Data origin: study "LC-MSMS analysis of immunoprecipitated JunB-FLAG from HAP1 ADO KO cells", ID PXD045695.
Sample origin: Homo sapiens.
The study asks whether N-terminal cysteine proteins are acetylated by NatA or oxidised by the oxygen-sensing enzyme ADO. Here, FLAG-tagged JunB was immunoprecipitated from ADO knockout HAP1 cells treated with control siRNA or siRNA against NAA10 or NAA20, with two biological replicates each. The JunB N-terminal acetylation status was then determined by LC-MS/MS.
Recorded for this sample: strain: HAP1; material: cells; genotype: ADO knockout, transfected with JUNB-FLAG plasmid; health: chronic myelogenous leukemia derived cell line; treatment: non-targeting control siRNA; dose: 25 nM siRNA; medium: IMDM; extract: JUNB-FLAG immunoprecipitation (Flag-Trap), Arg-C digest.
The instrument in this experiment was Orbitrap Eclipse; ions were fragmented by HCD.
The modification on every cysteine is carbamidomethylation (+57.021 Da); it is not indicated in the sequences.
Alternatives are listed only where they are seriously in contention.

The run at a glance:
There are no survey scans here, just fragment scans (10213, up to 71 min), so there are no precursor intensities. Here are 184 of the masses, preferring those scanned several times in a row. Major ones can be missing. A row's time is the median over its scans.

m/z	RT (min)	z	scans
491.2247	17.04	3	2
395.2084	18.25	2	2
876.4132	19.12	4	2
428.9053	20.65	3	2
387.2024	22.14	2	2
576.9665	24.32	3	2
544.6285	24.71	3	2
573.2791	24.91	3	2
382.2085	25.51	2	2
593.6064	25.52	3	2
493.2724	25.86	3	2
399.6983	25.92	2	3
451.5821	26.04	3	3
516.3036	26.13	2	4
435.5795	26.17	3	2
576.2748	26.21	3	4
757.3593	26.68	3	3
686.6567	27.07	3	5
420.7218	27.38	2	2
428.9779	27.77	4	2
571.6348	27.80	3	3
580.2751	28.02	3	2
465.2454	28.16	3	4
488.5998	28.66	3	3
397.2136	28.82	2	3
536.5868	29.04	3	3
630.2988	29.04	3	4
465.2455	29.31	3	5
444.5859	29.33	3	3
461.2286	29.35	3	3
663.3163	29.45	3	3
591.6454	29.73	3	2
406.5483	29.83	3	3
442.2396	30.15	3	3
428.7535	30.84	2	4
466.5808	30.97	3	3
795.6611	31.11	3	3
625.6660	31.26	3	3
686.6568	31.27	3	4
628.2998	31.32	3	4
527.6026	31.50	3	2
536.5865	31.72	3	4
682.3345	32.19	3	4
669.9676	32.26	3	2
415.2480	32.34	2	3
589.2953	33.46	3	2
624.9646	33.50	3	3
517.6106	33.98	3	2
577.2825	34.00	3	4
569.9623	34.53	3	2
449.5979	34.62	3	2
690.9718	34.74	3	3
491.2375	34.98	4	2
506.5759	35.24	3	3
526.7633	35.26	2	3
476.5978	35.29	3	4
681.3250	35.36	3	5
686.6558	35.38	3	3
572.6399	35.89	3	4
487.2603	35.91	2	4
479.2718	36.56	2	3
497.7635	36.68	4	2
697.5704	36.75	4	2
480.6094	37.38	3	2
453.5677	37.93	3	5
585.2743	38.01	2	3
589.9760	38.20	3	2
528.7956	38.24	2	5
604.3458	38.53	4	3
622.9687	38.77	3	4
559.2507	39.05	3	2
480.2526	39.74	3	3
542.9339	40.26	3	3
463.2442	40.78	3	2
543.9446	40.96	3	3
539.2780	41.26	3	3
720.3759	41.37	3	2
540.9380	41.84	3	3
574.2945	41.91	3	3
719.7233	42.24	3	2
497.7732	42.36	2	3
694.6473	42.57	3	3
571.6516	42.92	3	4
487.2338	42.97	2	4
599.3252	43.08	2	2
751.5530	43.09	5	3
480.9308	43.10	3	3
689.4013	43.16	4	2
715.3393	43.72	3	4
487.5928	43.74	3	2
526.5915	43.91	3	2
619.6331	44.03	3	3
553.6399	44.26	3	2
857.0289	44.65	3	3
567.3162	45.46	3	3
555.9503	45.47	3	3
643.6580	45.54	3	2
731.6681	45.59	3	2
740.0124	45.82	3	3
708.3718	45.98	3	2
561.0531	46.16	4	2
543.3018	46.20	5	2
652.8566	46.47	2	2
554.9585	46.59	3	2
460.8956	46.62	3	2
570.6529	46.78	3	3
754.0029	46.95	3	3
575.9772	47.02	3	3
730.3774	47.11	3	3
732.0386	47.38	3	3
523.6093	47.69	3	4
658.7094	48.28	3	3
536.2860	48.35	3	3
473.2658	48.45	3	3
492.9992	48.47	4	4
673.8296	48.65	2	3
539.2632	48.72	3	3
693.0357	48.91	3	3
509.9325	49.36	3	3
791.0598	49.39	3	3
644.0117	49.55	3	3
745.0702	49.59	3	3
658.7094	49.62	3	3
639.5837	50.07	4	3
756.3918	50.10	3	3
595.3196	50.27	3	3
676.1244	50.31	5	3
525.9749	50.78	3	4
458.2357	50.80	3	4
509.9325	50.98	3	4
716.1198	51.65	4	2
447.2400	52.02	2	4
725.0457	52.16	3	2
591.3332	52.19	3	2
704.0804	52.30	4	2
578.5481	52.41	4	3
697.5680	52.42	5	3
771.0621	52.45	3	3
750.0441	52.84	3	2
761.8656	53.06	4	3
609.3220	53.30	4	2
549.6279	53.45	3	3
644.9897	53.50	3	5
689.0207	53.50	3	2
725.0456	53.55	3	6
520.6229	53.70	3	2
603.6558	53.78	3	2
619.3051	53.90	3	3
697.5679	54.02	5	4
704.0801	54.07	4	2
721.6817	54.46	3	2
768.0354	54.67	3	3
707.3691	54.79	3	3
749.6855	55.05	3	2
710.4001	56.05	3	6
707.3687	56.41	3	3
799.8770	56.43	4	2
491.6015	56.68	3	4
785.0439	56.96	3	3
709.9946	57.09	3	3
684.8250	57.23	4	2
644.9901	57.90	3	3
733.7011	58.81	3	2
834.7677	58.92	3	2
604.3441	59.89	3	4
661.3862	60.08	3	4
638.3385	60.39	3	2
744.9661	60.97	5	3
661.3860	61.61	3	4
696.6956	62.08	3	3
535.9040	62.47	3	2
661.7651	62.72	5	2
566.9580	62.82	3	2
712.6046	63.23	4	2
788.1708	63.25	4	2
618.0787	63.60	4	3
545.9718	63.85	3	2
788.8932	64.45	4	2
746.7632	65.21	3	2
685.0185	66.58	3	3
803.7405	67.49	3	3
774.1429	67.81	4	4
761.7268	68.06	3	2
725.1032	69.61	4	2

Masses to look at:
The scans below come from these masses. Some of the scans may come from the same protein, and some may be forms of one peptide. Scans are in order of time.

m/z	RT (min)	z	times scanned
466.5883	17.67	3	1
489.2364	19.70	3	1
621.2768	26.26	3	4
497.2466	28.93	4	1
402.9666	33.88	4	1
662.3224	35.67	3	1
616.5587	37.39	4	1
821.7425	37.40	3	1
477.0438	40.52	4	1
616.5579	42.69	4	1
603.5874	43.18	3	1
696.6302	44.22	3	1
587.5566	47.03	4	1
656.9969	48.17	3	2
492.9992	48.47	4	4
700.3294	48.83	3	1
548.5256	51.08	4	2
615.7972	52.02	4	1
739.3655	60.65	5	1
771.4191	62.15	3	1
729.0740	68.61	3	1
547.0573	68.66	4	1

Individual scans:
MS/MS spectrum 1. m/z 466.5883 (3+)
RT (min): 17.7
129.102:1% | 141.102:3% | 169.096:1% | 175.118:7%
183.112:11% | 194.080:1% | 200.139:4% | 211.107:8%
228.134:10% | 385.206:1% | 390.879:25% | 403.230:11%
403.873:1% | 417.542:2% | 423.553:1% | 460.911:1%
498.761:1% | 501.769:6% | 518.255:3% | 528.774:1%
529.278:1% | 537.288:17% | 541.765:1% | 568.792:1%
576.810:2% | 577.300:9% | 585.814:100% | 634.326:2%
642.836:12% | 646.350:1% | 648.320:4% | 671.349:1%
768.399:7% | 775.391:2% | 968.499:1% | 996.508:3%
Possible identities:
1) LNPAAREKDVER, probability 99%
Peak annotations: 141.102 (internal PA-CO), 169.096 (internal PA), 175.118 (y1), 200.139 (a2), 211.107 (b2-NH3), 228.134 (b2), 390.879 (y10+++), 403.230 (y3), 460.911 (parent-NH3+++), 501.769 (y8++), 518.255 (y4), 528.774 (y9-NH3++), 529.278 (y9-NH3++ isotope), 537.288 (y9++), 576.810 (y10-H2O++), 577.300 (y10-NH3++), 585.814 (y10++), 634.326 (y11-NH3++), 642.836 (y11++), 646.350 (y5), 775.391 (y6)

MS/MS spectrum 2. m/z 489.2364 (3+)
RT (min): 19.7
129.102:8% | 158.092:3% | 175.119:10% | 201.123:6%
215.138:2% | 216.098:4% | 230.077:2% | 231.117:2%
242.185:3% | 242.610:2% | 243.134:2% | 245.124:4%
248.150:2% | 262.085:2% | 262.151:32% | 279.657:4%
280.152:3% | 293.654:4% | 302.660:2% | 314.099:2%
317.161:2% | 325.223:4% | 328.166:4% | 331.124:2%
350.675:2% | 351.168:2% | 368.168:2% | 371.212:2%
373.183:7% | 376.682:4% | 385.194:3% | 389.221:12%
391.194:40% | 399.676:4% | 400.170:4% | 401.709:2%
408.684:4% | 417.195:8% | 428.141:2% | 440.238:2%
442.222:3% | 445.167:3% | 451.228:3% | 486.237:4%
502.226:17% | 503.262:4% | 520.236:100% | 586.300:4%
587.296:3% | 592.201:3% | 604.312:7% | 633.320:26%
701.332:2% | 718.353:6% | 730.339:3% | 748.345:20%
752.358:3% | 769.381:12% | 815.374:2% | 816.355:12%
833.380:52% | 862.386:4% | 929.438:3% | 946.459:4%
Possible identities:
1) KLM(+15.99)NTNDLEESR, probability 99%
Peak annotations: 158.092 (y1-NH3), 175.119 (y1), 215.138 (internal LE-CO), 216.098 (internal NT), 230.077 (internal ND), 242.185 (b2), 243.134 (internal LE), 245.124 (y2-NH3), 262.085 (internal M(+15.99)N), 262.151 (y2), 293.654 (b5-H2O++), 302.660 (b5++), 317.161 (y5++), 325.223 (b3-CH4SO), 331.124 (internal TND), 350.675 (b6-H2O++), 351.168 (b6-NH3++), 371.212 (b3-H2O), 373.183 (y3-H2O), 389.221 (b3), 391.194 (y3), 408.684 (b7-NH3++), 417.195 (b7++), 445.167 (internal NTND), 486.237 (b4-NH3), 502.226 (y4-H2O), 503.262 (b4), 520.236 (y4), 586.300 (b5-H2O), 604.312 (b5), 633.320 (y5), 701.332 (b6-NH3), 718.353 (b6), 730.339 (y6-H2O), 748.345 (y6), 769.381 (b7-CH4SO), 815.374 (b7-H2O), 816.355 (b7-NH3), 833.380 (b7), 862.386 (y7), 929.438 (b8-NH3), 946.459 (b8)

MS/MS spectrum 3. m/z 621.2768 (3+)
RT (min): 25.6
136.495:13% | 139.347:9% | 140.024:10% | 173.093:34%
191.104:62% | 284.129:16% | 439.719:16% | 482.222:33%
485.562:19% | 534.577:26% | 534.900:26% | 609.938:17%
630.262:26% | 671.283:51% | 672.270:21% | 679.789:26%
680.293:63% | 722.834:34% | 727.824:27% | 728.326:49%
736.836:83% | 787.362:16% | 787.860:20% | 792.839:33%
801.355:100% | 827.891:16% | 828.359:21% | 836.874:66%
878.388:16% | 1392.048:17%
Possible identities: unidentified

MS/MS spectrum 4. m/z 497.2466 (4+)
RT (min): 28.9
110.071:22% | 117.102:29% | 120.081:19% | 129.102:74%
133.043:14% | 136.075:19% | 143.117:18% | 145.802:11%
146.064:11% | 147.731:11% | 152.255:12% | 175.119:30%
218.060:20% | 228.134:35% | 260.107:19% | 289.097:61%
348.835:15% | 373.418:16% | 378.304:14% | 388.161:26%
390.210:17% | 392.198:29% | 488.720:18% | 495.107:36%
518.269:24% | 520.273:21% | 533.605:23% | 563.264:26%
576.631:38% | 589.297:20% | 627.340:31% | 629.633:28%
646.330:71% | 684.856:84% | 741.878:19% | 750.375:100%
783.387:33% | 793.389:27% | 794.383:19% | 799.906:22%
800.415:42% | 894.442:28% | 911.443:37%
Possible identities:
1) VCGAVMDTLKQHGAGAGGTR, probability 99%
Peak annotations: 110.071 (imm. H), 133.043 (imm. C(cam)), 175.119 (y1), 218.060 (internal CG), 228.134 (internal GAV), 260.107 (b2), 289.097 (internal CGA), 388.161 (b4), 390.210 (y4), 392.198 (y9++), 518.269 (y6), 520.273 (y11++), 533.605 (y16+++), 589.297 (y7), 627.340 (y13++), 629.633 (y19+++), 646.330 (y8), 684.856 (y14++), 750.375 (y15++), 783.387 (y9), 799.906 (y16++), 911.443 (y10)

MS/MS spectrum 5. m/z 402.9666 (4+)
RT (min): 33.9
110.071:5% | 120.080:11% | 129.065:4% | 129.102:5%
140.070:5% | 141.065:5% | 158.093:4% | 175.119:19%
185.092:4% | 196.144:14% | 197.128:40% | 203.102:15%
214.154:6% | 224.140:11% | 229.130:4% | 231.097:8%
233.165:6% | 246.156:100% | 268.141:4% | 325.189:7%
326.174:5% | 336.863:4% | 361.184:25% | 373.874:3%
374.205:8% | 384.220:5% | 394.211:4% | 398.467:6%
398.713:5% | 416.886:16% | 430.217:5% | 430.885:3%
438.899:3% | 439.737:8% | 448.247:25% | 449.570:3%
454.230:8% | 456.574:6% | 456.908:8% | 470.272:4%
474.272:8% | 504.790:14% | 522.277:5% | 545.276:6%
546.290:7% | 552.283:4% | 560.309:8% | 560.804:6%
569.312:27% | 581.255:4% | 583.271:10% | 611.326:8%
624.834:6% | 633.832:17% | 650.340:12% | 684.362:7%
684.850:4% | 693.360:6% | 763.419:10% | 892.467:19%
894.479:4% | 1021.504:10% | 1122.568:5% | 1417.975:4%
Possible identities:
1) QLTEEIQRHLDAR, probability 99%
Peak annotations: 110.071 (imm. H), 158.093 (y1-NH3), 175.119 (y1), 203.102 (internal TE-CO), 214.154 (a2), 224.140 (b2-H2O), 229.130 (y2-NH3), 231.097 (internal TE), 246.156 (y2), 325.189 (b3-H2O), 326.174 (b3-NH3), 336.863 (y8+++), 361.184 (y3), 384.220 (y6++), 398.467 (parent-H2O++++), 398.713 (parent-NH3++++), 439.737 (y7-NH3++), 448.247 (y7++), 454.230 (b4-H2O), 456.574 (y11+++), 456.908 (y11+++ isotope), 474.272 (y4), 504.790 (y8++), 522.277 (internal RHLD), 560.309 (y9-H2O++), 560.804 (y9-NH3++), 569.312 (y9++), 583.271 (b5-H2O), 611.326 (y5), 624.834 (b10++), 633.832 (y10++), 684.362 (y11++)

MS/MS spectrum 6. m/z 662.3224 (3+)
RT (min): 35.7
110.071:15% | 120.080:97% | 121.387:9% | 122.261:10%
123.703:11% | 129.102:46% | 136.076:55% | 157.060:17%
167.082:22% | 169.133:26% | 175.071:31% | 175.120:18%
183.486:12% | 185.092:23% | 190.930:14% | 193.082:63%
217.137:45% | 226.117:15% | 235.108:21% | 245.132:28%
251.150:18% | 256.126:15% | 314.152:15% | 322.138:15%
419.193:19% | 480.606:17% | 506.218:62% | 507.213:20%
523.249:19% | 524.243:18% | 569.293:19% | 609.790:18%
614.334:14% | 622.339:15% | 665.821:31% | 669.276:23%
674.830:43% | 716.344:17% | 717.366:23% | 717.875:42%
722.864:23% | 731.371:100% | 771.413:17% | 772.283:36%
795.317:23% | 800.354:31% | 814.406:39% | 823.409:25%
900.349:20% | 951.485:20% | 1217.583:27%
Possible identities:
1) LMAKKQSESEDTLPSFSS, probability 90%
Peak annotations: 120.080 (imm. F), 167.082 (internal PS-H2O), 175.071 (y2-H2O), 185.092 (internal PS), 193.082 (y2), 217.137 (a2), 235.108 (internal SF), 245.132 (b2), 322.138 (y3-H2O), 419.193 (internal PSFS), 506.218 (y5-H2O), 524.243 (y5), 665.821 (b12-H2O++), 674.830 (b12++), 722.864 (b13-NH3++), 731.371 (b13++), 814.406 (b15-H2O++), 823.409 (b15++)

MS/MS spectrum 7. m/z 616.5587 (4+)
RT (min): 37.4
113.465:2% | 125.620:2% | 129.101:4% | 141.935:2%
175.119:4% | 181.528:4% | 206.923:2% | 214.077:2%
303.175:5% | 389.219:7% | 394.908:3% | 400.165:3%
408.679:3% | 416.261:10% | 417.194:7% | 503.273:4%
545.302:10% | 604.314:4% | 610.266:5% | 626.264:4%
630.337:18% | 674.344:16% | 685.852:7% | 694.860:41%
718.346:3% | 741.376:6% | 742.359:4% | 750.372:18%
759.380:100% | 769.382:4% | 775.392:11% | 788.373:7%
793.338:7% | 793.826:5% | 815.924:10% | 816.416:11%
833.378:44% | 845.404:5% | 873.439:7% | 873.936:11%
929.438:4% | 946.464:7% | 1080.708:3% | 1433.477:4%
Against scan 2, the neutral mass is about 997.52 Da heavier. Recurring here: that scan's b3, b5, b6, b7, b7++, b8 and y1. Moved by the same mass, divided by the ion's charge: that scan's y5++ to 815.924 (y13++ here).
Possible identities:
1) KLM(+15.99)NTNDLEESRQLTEEIQR, probability 99%
Peak annotations: 175.119 (y1), 303.175 (y2), 389.219 (b3), 408.679 (b7-NH3++), 416.261 (y3), 417.194 (b7++), 545.302 (y4), 604.314 (b5), 630.337 (y10++), 674.344 (y5), 685.852 (y11-H2O++), 694.860 (y11++), 718.346 (b6), 750.372 (y12-H2O++), 759.380 (y12++), 769.382 (b7-CH4SO), 775.392 (y6), 788.373 (b13++), 815.924 (y13++), 833.378 (b7), 873.439 (y14++), 873.936 (y14++ isotope), 929.438 (b8-NH3), 946.464 (b8)

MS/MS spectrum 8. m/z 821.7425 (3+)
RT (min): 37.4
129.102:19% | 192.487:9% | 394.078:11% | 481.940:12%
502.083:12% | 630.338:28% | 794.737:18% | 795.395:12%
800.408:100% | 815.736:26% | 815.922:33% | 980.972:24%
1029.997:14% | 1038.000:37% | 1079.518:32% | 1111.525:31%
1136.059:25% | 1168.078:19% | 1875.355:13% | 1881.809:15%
Possible identities:
1) KLM(+15.99)NTNDLEESRQLTEEIQR, probability 90%
Peak annotations: 630.338 (y10++), 800.408 (parent-CH4SO+++), 815.736 (parent-H2O+++), 815.922 (y13++), 980.972 (y16++), 1038.000 (y17++), 1079.518 (y18-CH4SO++), 1111.525 (y18++), 1136.059 (b19-H2O++), 1168.078 (y19++)

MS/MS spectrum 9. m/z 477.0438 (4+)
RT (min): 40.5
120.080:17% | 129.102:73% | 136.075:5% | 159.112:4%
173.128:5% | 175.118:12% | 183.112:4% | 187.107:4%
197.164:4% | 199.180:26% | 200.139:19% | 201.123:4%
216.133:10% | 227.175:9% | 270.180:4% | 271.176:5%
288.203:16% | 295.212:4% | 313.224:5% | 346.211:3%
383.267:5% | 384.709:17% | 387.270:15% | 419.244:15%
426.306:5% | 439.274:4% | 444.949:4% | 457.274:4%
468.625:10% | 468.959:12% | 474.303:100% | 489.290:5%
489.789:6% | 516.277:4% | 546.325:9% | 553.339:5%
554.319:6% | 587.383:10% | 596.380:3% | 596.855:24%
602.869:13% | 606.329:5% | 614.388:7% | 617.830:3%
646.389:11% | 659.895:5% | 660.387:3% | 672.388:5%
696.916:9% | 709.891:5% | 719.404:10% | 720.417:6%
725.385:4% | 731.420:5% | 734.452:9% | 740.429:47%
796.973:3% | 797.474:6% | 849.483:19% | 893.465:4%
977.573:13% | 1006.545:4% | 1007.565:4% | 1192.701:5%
Possible identities:
1) AKLISTVSKKDFISVLR, probability 99%
Peak annotations: 120.080 (imm. F), 159.112 (internal VS-CO), 173.128 (internal IS-CO), 175.118 (y1), 183.112 (b2-NH3), 187.107 (internal VS), 199.180 (internal LI-CO), 200.139 (b2), 201.123 (internal IS), 216.133 (internal SK), 227.175 (internal LI), 271.176 (y2-NH3), 288.203 (y2), 295.212 (b3-H2O), 313.224 (b3), 387.270 (y3), 426.306 (b4), 457.274 (y4-NH3), 474.303 (y4), 489.290 (y8++), 489.789 (y8++ isotope), 553.339 (y9++), 587.383 (y5), 596.380 (b6-H2O), 596.855 (y10++), 614.388 (b6), 646.389 (y11++), 659.895 (b12++), 696.916 (y12++), 731.420 (y13-H2O++), 734.452 (y6), 740.429 (y13++), 796.973 (y14++), 797.474 (y14++ isotope), 849.483 (y7), 977.573 (y8), 1192.701 (y10)

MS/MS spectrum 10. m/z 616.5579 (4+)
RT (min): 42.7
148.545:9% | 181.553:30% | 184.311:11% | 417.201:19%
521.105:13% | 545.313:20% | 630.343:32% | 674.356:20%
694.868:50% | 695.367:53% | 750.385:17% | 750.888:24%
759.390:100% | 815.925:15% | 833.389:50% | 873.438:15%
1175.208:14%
Same precursor as scan 7, but 5 min later. The peaks in common include scan 7's b7++, y4, y5, y10++, y11++, y12++, y13++ and y14++.
Possible identities:
1) KLM(+15.99)NTNDLEESRQLTEEIQR, probability 90%
Peak annotations: 417.201 (b7++), 545.313 (y4), 630.343 (y10++), 674.356 (y5), 694.868 (y11++), 695.367 (y11++ isotope), 750.385 (y12-H2O++), 750.888 (y12-NH3++), 759.390 (y12++), 815.925 (y13++), 833.389 (b7), 873.438 (y14++)

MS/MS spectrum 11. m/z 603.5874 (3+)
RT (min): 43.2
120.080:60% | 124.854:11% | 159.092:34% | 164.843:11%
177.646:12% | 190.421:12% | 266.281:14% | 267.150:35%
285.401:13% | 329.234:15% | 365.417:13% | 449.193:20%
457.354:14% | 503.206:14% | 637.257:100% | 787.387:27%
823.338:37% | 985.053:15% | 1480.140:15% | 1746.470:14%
Possible identities:
1) FFMKGNCTWGMNCR, probability 60%
Peak annotations: 120.080 (imm. F), 159.092 (imm. W), 267.150 (a2), 449.193 (y3), 637.257 (y5), 823.338 (y6)

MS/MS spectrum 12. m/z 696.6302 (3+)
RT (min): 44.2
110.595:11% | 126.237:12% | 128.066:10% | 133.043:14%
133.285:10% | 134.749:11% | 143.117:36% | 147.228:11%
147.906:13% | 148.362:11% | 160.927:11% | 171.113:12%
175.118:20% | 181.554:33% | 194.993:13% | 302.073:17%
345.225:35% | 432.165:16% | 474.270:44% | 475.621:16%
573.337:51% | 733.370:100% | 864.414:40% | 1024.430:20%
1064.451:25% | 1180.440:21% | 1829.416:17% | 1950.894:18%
Possible identities:
1) GLNNKCFDDCMCVEGLR, probability 99%
Peak annotations: 133.043 (imm. C(cam)), 143.117 (a2), 171.113 (b2), 175.118 (y1), 345.225 (y3), 474.270 (y4), 573.337 (y5), 733.370 (y6), 864.414 (y7), 1024.430 (y8), 1064.451 (b9)

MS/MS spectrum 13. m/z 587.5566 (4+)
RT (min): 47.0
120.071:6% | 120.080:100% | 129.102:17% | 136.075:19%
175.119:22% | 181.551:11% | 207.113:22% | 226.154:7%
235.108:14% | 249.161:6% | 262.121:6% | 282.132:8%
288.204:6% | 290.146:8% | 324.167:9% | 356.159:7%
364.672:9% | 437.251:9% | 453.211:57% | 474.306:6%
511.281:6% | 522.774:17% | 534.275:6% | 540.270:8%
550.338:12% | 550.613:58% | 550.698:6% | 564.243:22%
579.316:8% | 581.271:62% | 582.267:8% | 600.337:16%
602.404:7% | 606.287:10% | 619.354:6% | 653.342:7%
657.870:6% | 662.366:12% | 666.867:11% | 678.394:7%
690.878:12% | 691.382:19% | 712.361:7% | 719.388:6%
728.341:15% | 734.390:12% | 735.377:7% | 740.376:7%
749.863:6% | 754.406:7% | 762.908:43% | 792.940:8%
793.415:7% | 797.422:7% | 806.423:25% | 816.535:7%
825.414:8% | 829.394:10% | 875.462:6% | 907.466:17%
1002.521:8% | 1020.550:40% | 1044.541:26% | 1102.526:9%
Possible identities:
1) VSHLLQDNLPKSVSTFQYDR, probability 99%
Peak annotations: 120.080 (imm. F), 136.075 (imm. Y), 175.119 (y1), 226.154 (internal PK), 282.132 (y4-H2O++), 290.146 (y2), 324.167 (b3), 356.159 (y5-NH3++), 364.672 (y5++), 437.251 (b4), 453.211 (y3), 550.338 (b5), 564.243 (y4-NH3), 581.271 (y4), 600.337 (internal PKSVST), 657.870 (b12-H2O++), 666.867 (b12++), 678.394 (b6), 712.361 (y12-NH3++), 728.341 (y5), 793.415 (b7), 829.394 (y6), 875.462 (b16-NH3++), 907.466 (b8), 1020.550 (b9), 1102.526 (y9)

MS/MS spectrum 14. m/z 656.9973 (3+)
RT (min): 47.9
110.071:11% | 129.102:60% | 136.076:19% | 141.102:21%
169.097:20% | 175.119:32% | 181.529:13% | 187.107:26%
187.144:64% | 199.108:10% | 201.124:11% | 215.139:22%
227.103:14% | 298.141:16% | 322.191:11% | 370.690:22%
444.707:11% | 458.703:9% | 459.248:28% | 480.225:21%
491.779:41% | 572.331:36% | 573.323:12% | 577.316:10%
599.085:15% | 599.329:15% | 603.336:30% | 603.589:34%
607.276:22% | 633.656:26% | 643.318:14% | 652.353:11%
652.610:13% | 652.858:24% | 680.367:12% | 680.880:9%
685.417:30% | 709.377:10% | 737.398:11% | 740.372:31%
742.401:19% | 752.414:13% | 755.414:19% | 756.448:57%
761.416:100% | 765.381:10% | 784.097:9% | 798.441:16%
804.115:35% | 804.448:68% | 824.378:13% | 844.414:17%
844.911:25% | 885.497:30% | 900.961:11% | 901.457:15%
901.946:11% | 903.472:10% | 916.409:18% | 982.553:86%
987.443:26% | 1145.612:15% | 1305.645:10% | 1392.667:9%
Possible identities:
1) APLTGHSCYPEALLHFR, probability 99%
Peak annotations: 110.071 (imm. H), 136.076 (imm. Y), 141.102 (a2), 169.097 (b2), 175.119 (y1), 298.141 (internal PEA), 322.191 (y2), 459.248 (y3), 491.779 (y8++), 572.331 (y4), 577.316 (b6), 607.276 (b11++), 685.417 (y5), 756.448 (y6), 765.381 (y12++), 824.378 (b8), 844.414 (y14++), 844.911 (y14++ isotope), 885.497 (y7), 900.961 (y15++), 901.457 (y15++ isotope), 982.553 (y8), 987.443 (b9), 1145.612 (y9), 1305.645 (y10), 1392.667 (y11)

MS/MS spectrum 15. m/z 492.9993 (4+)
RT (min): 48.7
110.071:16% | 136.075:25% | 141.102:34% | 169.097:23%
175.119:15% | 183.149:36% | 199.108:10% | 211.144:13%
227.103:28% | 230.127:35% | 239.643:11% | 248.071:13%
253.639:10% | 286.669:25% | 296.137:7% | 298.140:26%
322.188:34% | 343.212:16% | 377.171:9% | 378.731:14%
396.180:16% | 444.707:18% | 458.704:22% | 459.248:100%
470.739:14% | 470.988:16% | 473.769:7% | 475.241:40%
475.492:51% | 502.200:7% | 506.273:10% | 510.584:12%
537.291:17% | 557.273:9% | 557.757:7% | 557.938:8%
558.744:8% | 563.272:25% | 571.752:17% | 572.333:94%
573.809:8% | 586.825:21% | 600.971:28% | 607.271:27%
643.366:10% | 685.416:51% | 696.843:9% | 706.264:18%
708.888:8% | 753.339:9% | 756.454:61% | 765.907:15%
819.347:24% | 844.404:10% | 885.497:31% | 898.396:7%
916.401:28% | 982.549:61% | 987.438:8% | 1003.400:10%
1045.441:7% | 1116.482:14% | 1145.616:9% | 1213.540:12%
Same neutral mass as scan 14, in a different charge state. Recurring here: scan 14's y3, y4, y5, y6, y7, y8, y9 and y14++.
Possible identities:
1) APLTGHSCYPEALLHFR, probability 99%
Peak annotations: 110.071 (imm. H), 136.075 (imm. Y), 141.102 (a2), 169.097 (b2), 175.119 (y1), 183.149 (internal PL-CO), 199.108 (internal PE-CO), 211.144 (internal PL), 227.103 (internal PE), 230.127 (y3++), 248.071 (internal SC), 286.669 (y4++), 296.137 (internal TGH), 298.140 (internal PEA), 322.188 (y2), 343.212 (y5++), 378.731 (y6++), 459.248 (y3), 475.241 (y16++++), 475.492 (y16++++ isotope), 506.273 (internal PLTGH), 510.584 (y12+++), 563.272 (y14+++), 572.333 (y4), 600.971 (y15+++), 607.271 (b11++), 685.416 (y5), 696.843 (y11++), 756.454 (y6), 844.404 (y14++), 885.497 (y7), 982.549 (y8), 987.438 (b9), 1145.616 (y9), 1213.540 (b11)

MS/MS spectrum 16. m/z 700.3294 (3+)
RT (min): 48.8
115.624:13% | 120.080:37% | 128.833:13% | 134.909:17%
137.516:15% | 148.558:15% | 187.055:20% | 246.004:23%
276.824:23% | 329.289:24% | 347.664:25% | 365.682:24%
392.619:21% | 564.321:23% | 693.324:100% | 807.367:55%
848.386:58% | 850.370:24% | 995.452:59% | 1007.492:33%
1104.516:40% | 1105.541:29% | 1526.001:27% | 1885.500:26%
Possible identities:
1) KQFEAEDFPSLNPEYER, probability 90%
Peak annotations: 120.080 (b2-H2O++), 693.324 (y5), 807.367 (y6), 848.386 (b7), 995.452 (b8), 1007.492 (y8)

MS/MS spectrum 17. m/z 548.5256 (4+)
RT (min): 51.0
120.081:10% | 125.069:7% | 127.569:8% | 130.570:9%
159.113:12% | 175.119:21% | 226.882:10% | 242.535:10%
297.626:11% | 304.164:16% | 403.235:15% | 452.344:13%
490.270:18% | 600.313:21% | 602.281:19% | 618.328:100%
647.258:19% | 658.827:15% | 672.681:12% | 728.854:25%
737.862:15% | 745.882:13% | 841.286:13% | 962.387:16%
Possible identities:
1) GHGTYMGEEKLIASVAGSVER, probability 90%
Peak annotations: 175.119 (y1), 304.164 (y2), 403.235 (y3), 490.270 (y4), 600.313 (y6-H2O), 602.281 (b11++), 618.328 (y6), 647.258 (b6), 658.827 (b12++), 728.854 (b14-H2O++), 737.862 (b14++), 962.387 (b9)

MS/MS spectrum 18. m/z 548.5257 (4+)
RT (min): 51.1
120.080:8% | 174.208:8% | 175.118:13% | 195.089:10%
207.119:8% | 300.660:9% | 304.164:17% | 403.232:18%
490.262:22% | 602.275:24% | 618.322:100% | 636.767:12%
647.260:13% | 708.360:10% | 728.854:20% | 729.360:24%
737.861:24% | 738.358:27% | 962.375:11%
Same precursor as scan 17 and at about the same time. The peaks in common include scan 17's b9, b11++, b14++, y1, y2, y3, y4 and y6.
Possible identities:
1) GHGTYMGEEKLIASVAGSVER, probability 99%
Peak annotations: 175.118 (y1), 195.089 (b2), 300.660 (y6-H2O++), 304.164 (y2), 403.232 (y3), 490.262 (y4), 602.275 (b11++), 618.322 (y6), 647.260 (b6), 728.854 (b14-H2O++), 729.360 (b14-H2O++ isotope), 737.861 (b14++), 738.358 (b14++ isotope), 962.375 (b9)

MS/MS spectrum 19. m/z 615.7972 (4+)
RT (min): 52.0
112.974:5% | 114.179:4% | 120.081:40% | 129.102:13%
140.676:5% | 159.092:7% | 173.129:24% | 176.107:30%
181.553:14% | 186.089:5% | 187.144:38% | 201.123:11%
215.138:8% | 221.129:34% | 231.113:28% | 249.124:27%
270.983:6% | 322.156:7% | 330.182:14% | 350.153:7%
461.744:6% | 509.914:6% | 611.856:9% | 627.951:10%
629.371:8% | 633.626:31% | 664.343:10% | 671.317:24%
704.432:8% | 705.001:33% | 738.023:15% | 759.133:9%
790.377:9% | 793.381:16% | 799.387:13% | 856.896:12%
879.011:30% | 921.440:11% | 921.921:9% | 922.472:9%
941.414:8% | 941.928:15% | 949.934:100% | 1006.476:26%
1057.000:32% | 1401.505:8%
Possible identities:
1) FTVTIGEDEREFDKENEVFR, probability 90%
Peak annotations: 120.081 (imm. F), 173.129 (internal TV-CO), 187.144 (internal TI-CO), 201.123 (internal TV), 215.138 (internal TI), 221.129 (a2), 231.113 (b2-H2O), 249.124 (b2), 330.182 (b3-H2O), 633.626 (y15+++), 664.343 (y5), 671.317 (y16+++), 705.001 (y17+++), 738.023 (y18+++), 790.377 (y12-H2O++), 793.381 (y6), 799.387 (y12++), 856.896 (y13++), 941.414 (y15-NH3++), 949.934 (y15++), 1006.476 (y16++), 1057.000 (y17++)

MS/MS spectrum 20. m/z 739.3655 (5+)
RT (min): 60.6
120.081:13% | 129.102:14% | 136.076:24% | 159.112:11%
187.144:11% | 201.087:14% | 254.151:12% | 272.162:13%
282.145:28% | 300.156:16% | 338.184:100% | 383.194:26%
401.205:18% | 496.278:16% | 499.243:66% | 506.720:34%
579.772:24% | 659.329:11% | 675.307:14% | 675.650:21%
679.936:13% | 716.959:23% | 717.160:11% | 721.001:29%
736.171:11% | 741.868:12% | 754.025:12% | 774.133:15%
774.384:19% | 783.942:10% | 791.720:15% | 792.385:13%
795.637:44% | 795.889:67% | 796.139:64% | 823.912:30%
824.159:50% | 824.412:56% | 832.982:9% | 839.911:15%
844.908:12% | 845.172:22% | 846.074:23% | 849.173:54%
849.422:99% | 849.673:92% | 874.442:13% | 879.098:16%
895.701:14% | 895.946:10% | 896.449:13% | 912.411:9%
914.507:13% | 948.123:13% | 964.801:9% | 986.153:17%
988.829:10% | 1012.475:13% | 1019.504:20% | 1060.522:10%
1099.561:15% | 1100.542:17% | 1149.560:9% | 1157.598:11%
Possible identities:
1) (+42.01)-ASVTLSEAEKVYIVHGVQEDLRVDGRGCEDYR, probability 90%
Peak annotations: 136.076 (imm. Y), 201.087 (b2), 272.162 (a3), 282.145 (b3-H2O), 300.156 (b3), 338.184 (y2), 383.194 (b4-H2O), 401.205 (b4), 496.278 (b5-H2O), 499.243 (y12+++), 506.720 (y8++), 721.001 (y18+++), 754.025 (y19+++), 791.720 (y20+++), 846.074 (y21+++), 879.098 (y22+++), 964.801 (y24+++), 1012.475 (y17++), 1060.522 (y27+++), 1099.561 (b20++), 1157.598 (b11)

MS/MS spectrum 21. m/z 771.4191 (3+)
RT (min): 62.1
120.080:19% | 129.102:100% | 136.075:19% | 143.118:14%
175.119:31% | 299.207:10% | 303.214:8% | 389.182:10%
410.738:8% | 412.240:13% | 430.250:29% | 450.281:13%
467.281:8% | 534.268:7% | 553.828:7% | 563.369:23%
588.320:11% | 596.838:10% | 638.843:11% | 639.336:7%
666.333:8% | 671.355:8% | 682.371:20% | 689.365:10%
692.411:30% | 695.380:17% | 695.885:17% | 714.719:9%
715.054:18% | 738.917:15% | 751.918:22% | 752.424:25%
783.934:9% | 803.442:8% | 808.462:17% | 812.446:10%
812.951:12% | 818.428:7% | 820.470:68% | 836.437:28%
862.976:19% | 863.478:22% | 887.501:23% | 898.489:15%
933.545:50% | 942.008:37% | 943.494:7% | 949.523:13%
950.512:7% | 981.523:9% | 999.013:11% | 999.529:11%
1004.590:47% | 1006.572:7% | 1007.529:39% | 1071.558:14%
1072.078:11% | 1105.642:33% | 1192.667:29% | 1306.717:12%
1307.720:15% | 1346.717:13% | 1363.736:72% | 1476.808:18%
Possible identities:
1) GLKMSATFIGNSTAIQELFKR, probability 98%
Peak annotations: 120.080 (imm. F), 143.118 (a2), 175.119 (y1), 299.207 (b3), 303.214 (y2), 410.738 (y6++), 412.240 (b4-H2O), 430.250 (b4), 450.281 (y3), 467.281 (y7++), 563.369 (y4), 588.320 (b6), 596.838 (y10++), 671.355 (b7-H2O), 682.371 (y12++), 689.365 (b7), 692.411 (y5), 714.719 (y19+++), 715.054 (y19+++ isotope), 738.917 (y13++), 803.442 (y6-NH3), 812.446 (y14++), 812.951 (y14++ isotope), 818.428 (b8-H2O), 820.470 (y6), 836.437 (b8), 862.976 (y15++), 863.478 (y15++ isotope), 898.489 (y16++), 933.545 (y7), 942.008 (y17++), 949.523 (b9), 999.013 (y18-NH3++), 1004.590 (y8), 1007.529 (y18++), 1105.642 (y9), 1192.667 (y10), 1306.717 (y11), 1307.720 (y11 isotope), 1346.717 (y12-NH3), 1363.736 (y12), 1476.808 (y13)

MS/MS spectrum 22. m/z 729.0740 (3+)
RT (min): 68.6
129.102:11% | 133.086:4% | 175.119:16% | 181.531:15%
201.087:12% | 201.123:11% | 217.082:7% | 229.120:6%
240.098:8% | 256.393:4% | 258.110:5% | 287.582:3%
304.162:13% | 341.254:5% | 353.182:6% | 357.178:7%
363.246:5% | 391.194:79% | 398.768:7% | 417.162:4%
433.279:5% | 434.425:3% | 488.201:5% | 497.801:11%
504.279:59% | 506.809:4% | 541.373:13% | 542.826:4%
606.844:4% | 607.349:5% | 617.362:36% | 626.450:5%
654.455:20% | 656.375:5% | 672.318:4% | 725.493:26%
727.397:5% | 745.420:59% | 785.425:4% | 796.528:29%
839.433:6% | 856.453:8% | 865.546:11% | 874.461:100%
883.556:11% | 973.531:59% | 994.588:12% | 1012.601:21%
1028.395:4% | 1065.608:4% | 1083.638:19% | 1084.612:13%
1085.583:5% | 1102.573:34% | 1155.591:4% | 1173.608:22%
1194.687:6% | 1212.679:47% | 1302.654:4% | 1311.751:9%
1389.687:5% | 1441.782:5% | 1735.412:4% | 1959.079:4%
Possible identities:
1) KIVSLLAASEAEVEQLLSER, probability 99%
Peak annotations: 175.119 (y1), 201.087 (internal EA), 201.123 (internal SL), 217.082 (internal SE), 229.120 (internal EV), 240.098 (internal EQ-H2O), 258.110 (internal EQ), 304.162 (y2), 341.254 (b3), 357.178 (internal VEQ), 363.246 (b7++), 391.194 (y3), 398.768 (b8++), 417.162 (internal SEAE), 433.279 (b9-H2O++), 497.801 (b10-H2O++), 504.279 (y4), 506.809 (b10++), 541.373 (b5), 606.844 (b12++), 607.349 (b12++ isotope), 617.362 (y5), 654.455 (b6), 656.375 (b13++), 725.493 (b7), 745.420 (y6), 796.528 (b8), 856.453 (y7-H2O), 865.546 (b9-H2O), 874.461 (y7), 883.556 (b9), 973.531 (y8), 994.588 (b10-H2O), 1012.601 (b10), 1083.638 (b11), 1102.573 (y9), 1155.591 (y10-H2O), 1173.608 (y10), 1212.679 (b12), 1302.654 (y11), 1311.751 (b13), 1389.687 (y12)

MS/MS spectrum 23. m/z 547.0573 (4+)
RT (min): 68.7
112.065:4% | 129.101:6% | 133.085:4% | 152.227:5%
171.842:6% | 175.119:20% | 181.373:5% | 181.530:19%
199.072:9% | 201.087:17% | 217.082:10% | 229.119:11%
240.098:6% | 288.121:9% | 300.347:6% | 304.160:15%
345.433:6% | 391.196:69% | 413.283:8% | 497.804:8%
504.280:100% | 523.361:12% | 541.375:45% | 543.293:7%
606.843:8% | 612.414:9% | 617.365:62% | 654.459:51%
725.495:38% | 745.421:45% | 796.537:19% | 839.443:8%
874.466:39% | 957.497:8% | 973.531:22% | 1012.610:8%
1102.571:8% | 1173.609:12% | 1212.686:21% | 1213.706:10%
The same neutral mass as scan 22, at another charge and at about the same time. Recurring here: that scan's y3, y4, y5, y6, y7, y8, y9 and y10.
Possible identities:
1) KIVSLLAASEAEVEQLLSER, probability 99%
Peak annotations: 175.119 (y1), 199.072 (internal SE-H2O), 201.087 (internal EA), 217.082 (internal SE), 229.119 (internal EV), 288.121 (internal ASE), 304.160 (y2), 391.196 (y3), 497.804 (b10-H2O++), 504.280 (y4), 523.361 (b5-H2O), 541.375 (b5), 606.843 (b12++), 617.365 (y5), 654.459 (b6), 725.495 (b7), 745.421 (y6), 796.537 (b8), 874.466 (y7), 973.531 (y8), 1012.610 (b10), 1102.571 (y9), 1173.609 (y10), 1212.686 (b12)

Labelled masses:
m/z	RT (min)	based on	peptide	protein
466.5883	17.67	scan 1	LNPAAREKDVER	SRSF5
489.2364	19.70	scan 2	KLM(+15.99)NTNDLEESR	LGMN
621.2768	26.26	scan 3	unknown	-
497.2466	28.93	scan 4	VCGAVMDTLKQHGAGAGGTR	ALAS1
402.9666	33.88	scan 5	QLTEEIQRHLDAR	LGMN
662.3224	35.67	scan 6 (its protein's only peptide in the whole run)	LMAKKQSESEDTLPSFSS	PLEKHA3 (rests on one peptide)
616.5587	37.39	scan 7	KLM(+15.99)NTNDLEESRQLTEEIQR	LGMN
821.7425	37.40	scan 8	KLM(+15.99)NTNDLEESRQLTEEIQR	LGMN
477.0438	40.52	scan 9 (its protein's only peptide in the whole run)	AKLISTVSKKDFISVLR	RRP15 (rests on one peptide)
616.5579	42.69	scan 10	KLM(+15.99)NTNDLEESRQLTEEIQR	LGMN
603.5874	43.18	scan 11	FFMKGNCTWGMNCR (uncertain)	ZC3H18, if the peptide is right
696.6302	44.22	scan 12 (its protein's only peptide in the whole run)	GLNNKCFDDCMCVEGLR	DRAXIN (rests on one peptide)
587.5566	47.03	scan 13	VSHLLQDNLPKSVSTFQYDR	ALAS1
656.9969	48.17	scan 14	APLTGHSCYPEALLHFR	LGMN
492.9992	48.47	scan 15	APLTGHSCYPEALLHFR	LGMN
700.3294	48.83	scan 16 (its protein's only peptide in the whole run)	KQFEAEDFPSLNPEYER	GPBP1 (rests on one peptide)
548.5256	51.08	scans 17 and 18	GHGTYMGEEKLIASVAGSVER	EXOSC2
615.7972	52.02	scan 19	FTVTIGEDEREFDKENEVFR	ZC3H18
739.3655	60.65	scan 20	(+42.01)-ASVTLSEAEKVYIVHGVQEDLRVDGRGCEDYR	EXOSC7
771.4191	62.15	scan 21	GLKMSATFIGNSTAIQELFKR	TUBB4B (or a close relative)
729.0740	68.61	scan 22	KIVSLLAASEAEVEQLLSER	LGMN
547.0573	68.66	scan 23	KIVSLLAASEAEVEQLLSER	LGMN

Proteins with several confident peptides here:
- Scans 2, 5, 7, 8, 10, 14, 15, 22 and 23: 5 peptides of Legumain (LGMN, Q99538). These scans cover residues 318-342 and 351-387 of its 433 residues.
- Scans 4 and 13: 2 peptides of 5-aminolevulinate synthase, non-specific, mitochondrial (ALAS1, P13196). These scans cover residues 182-201 and 262-281 of its 640 residues.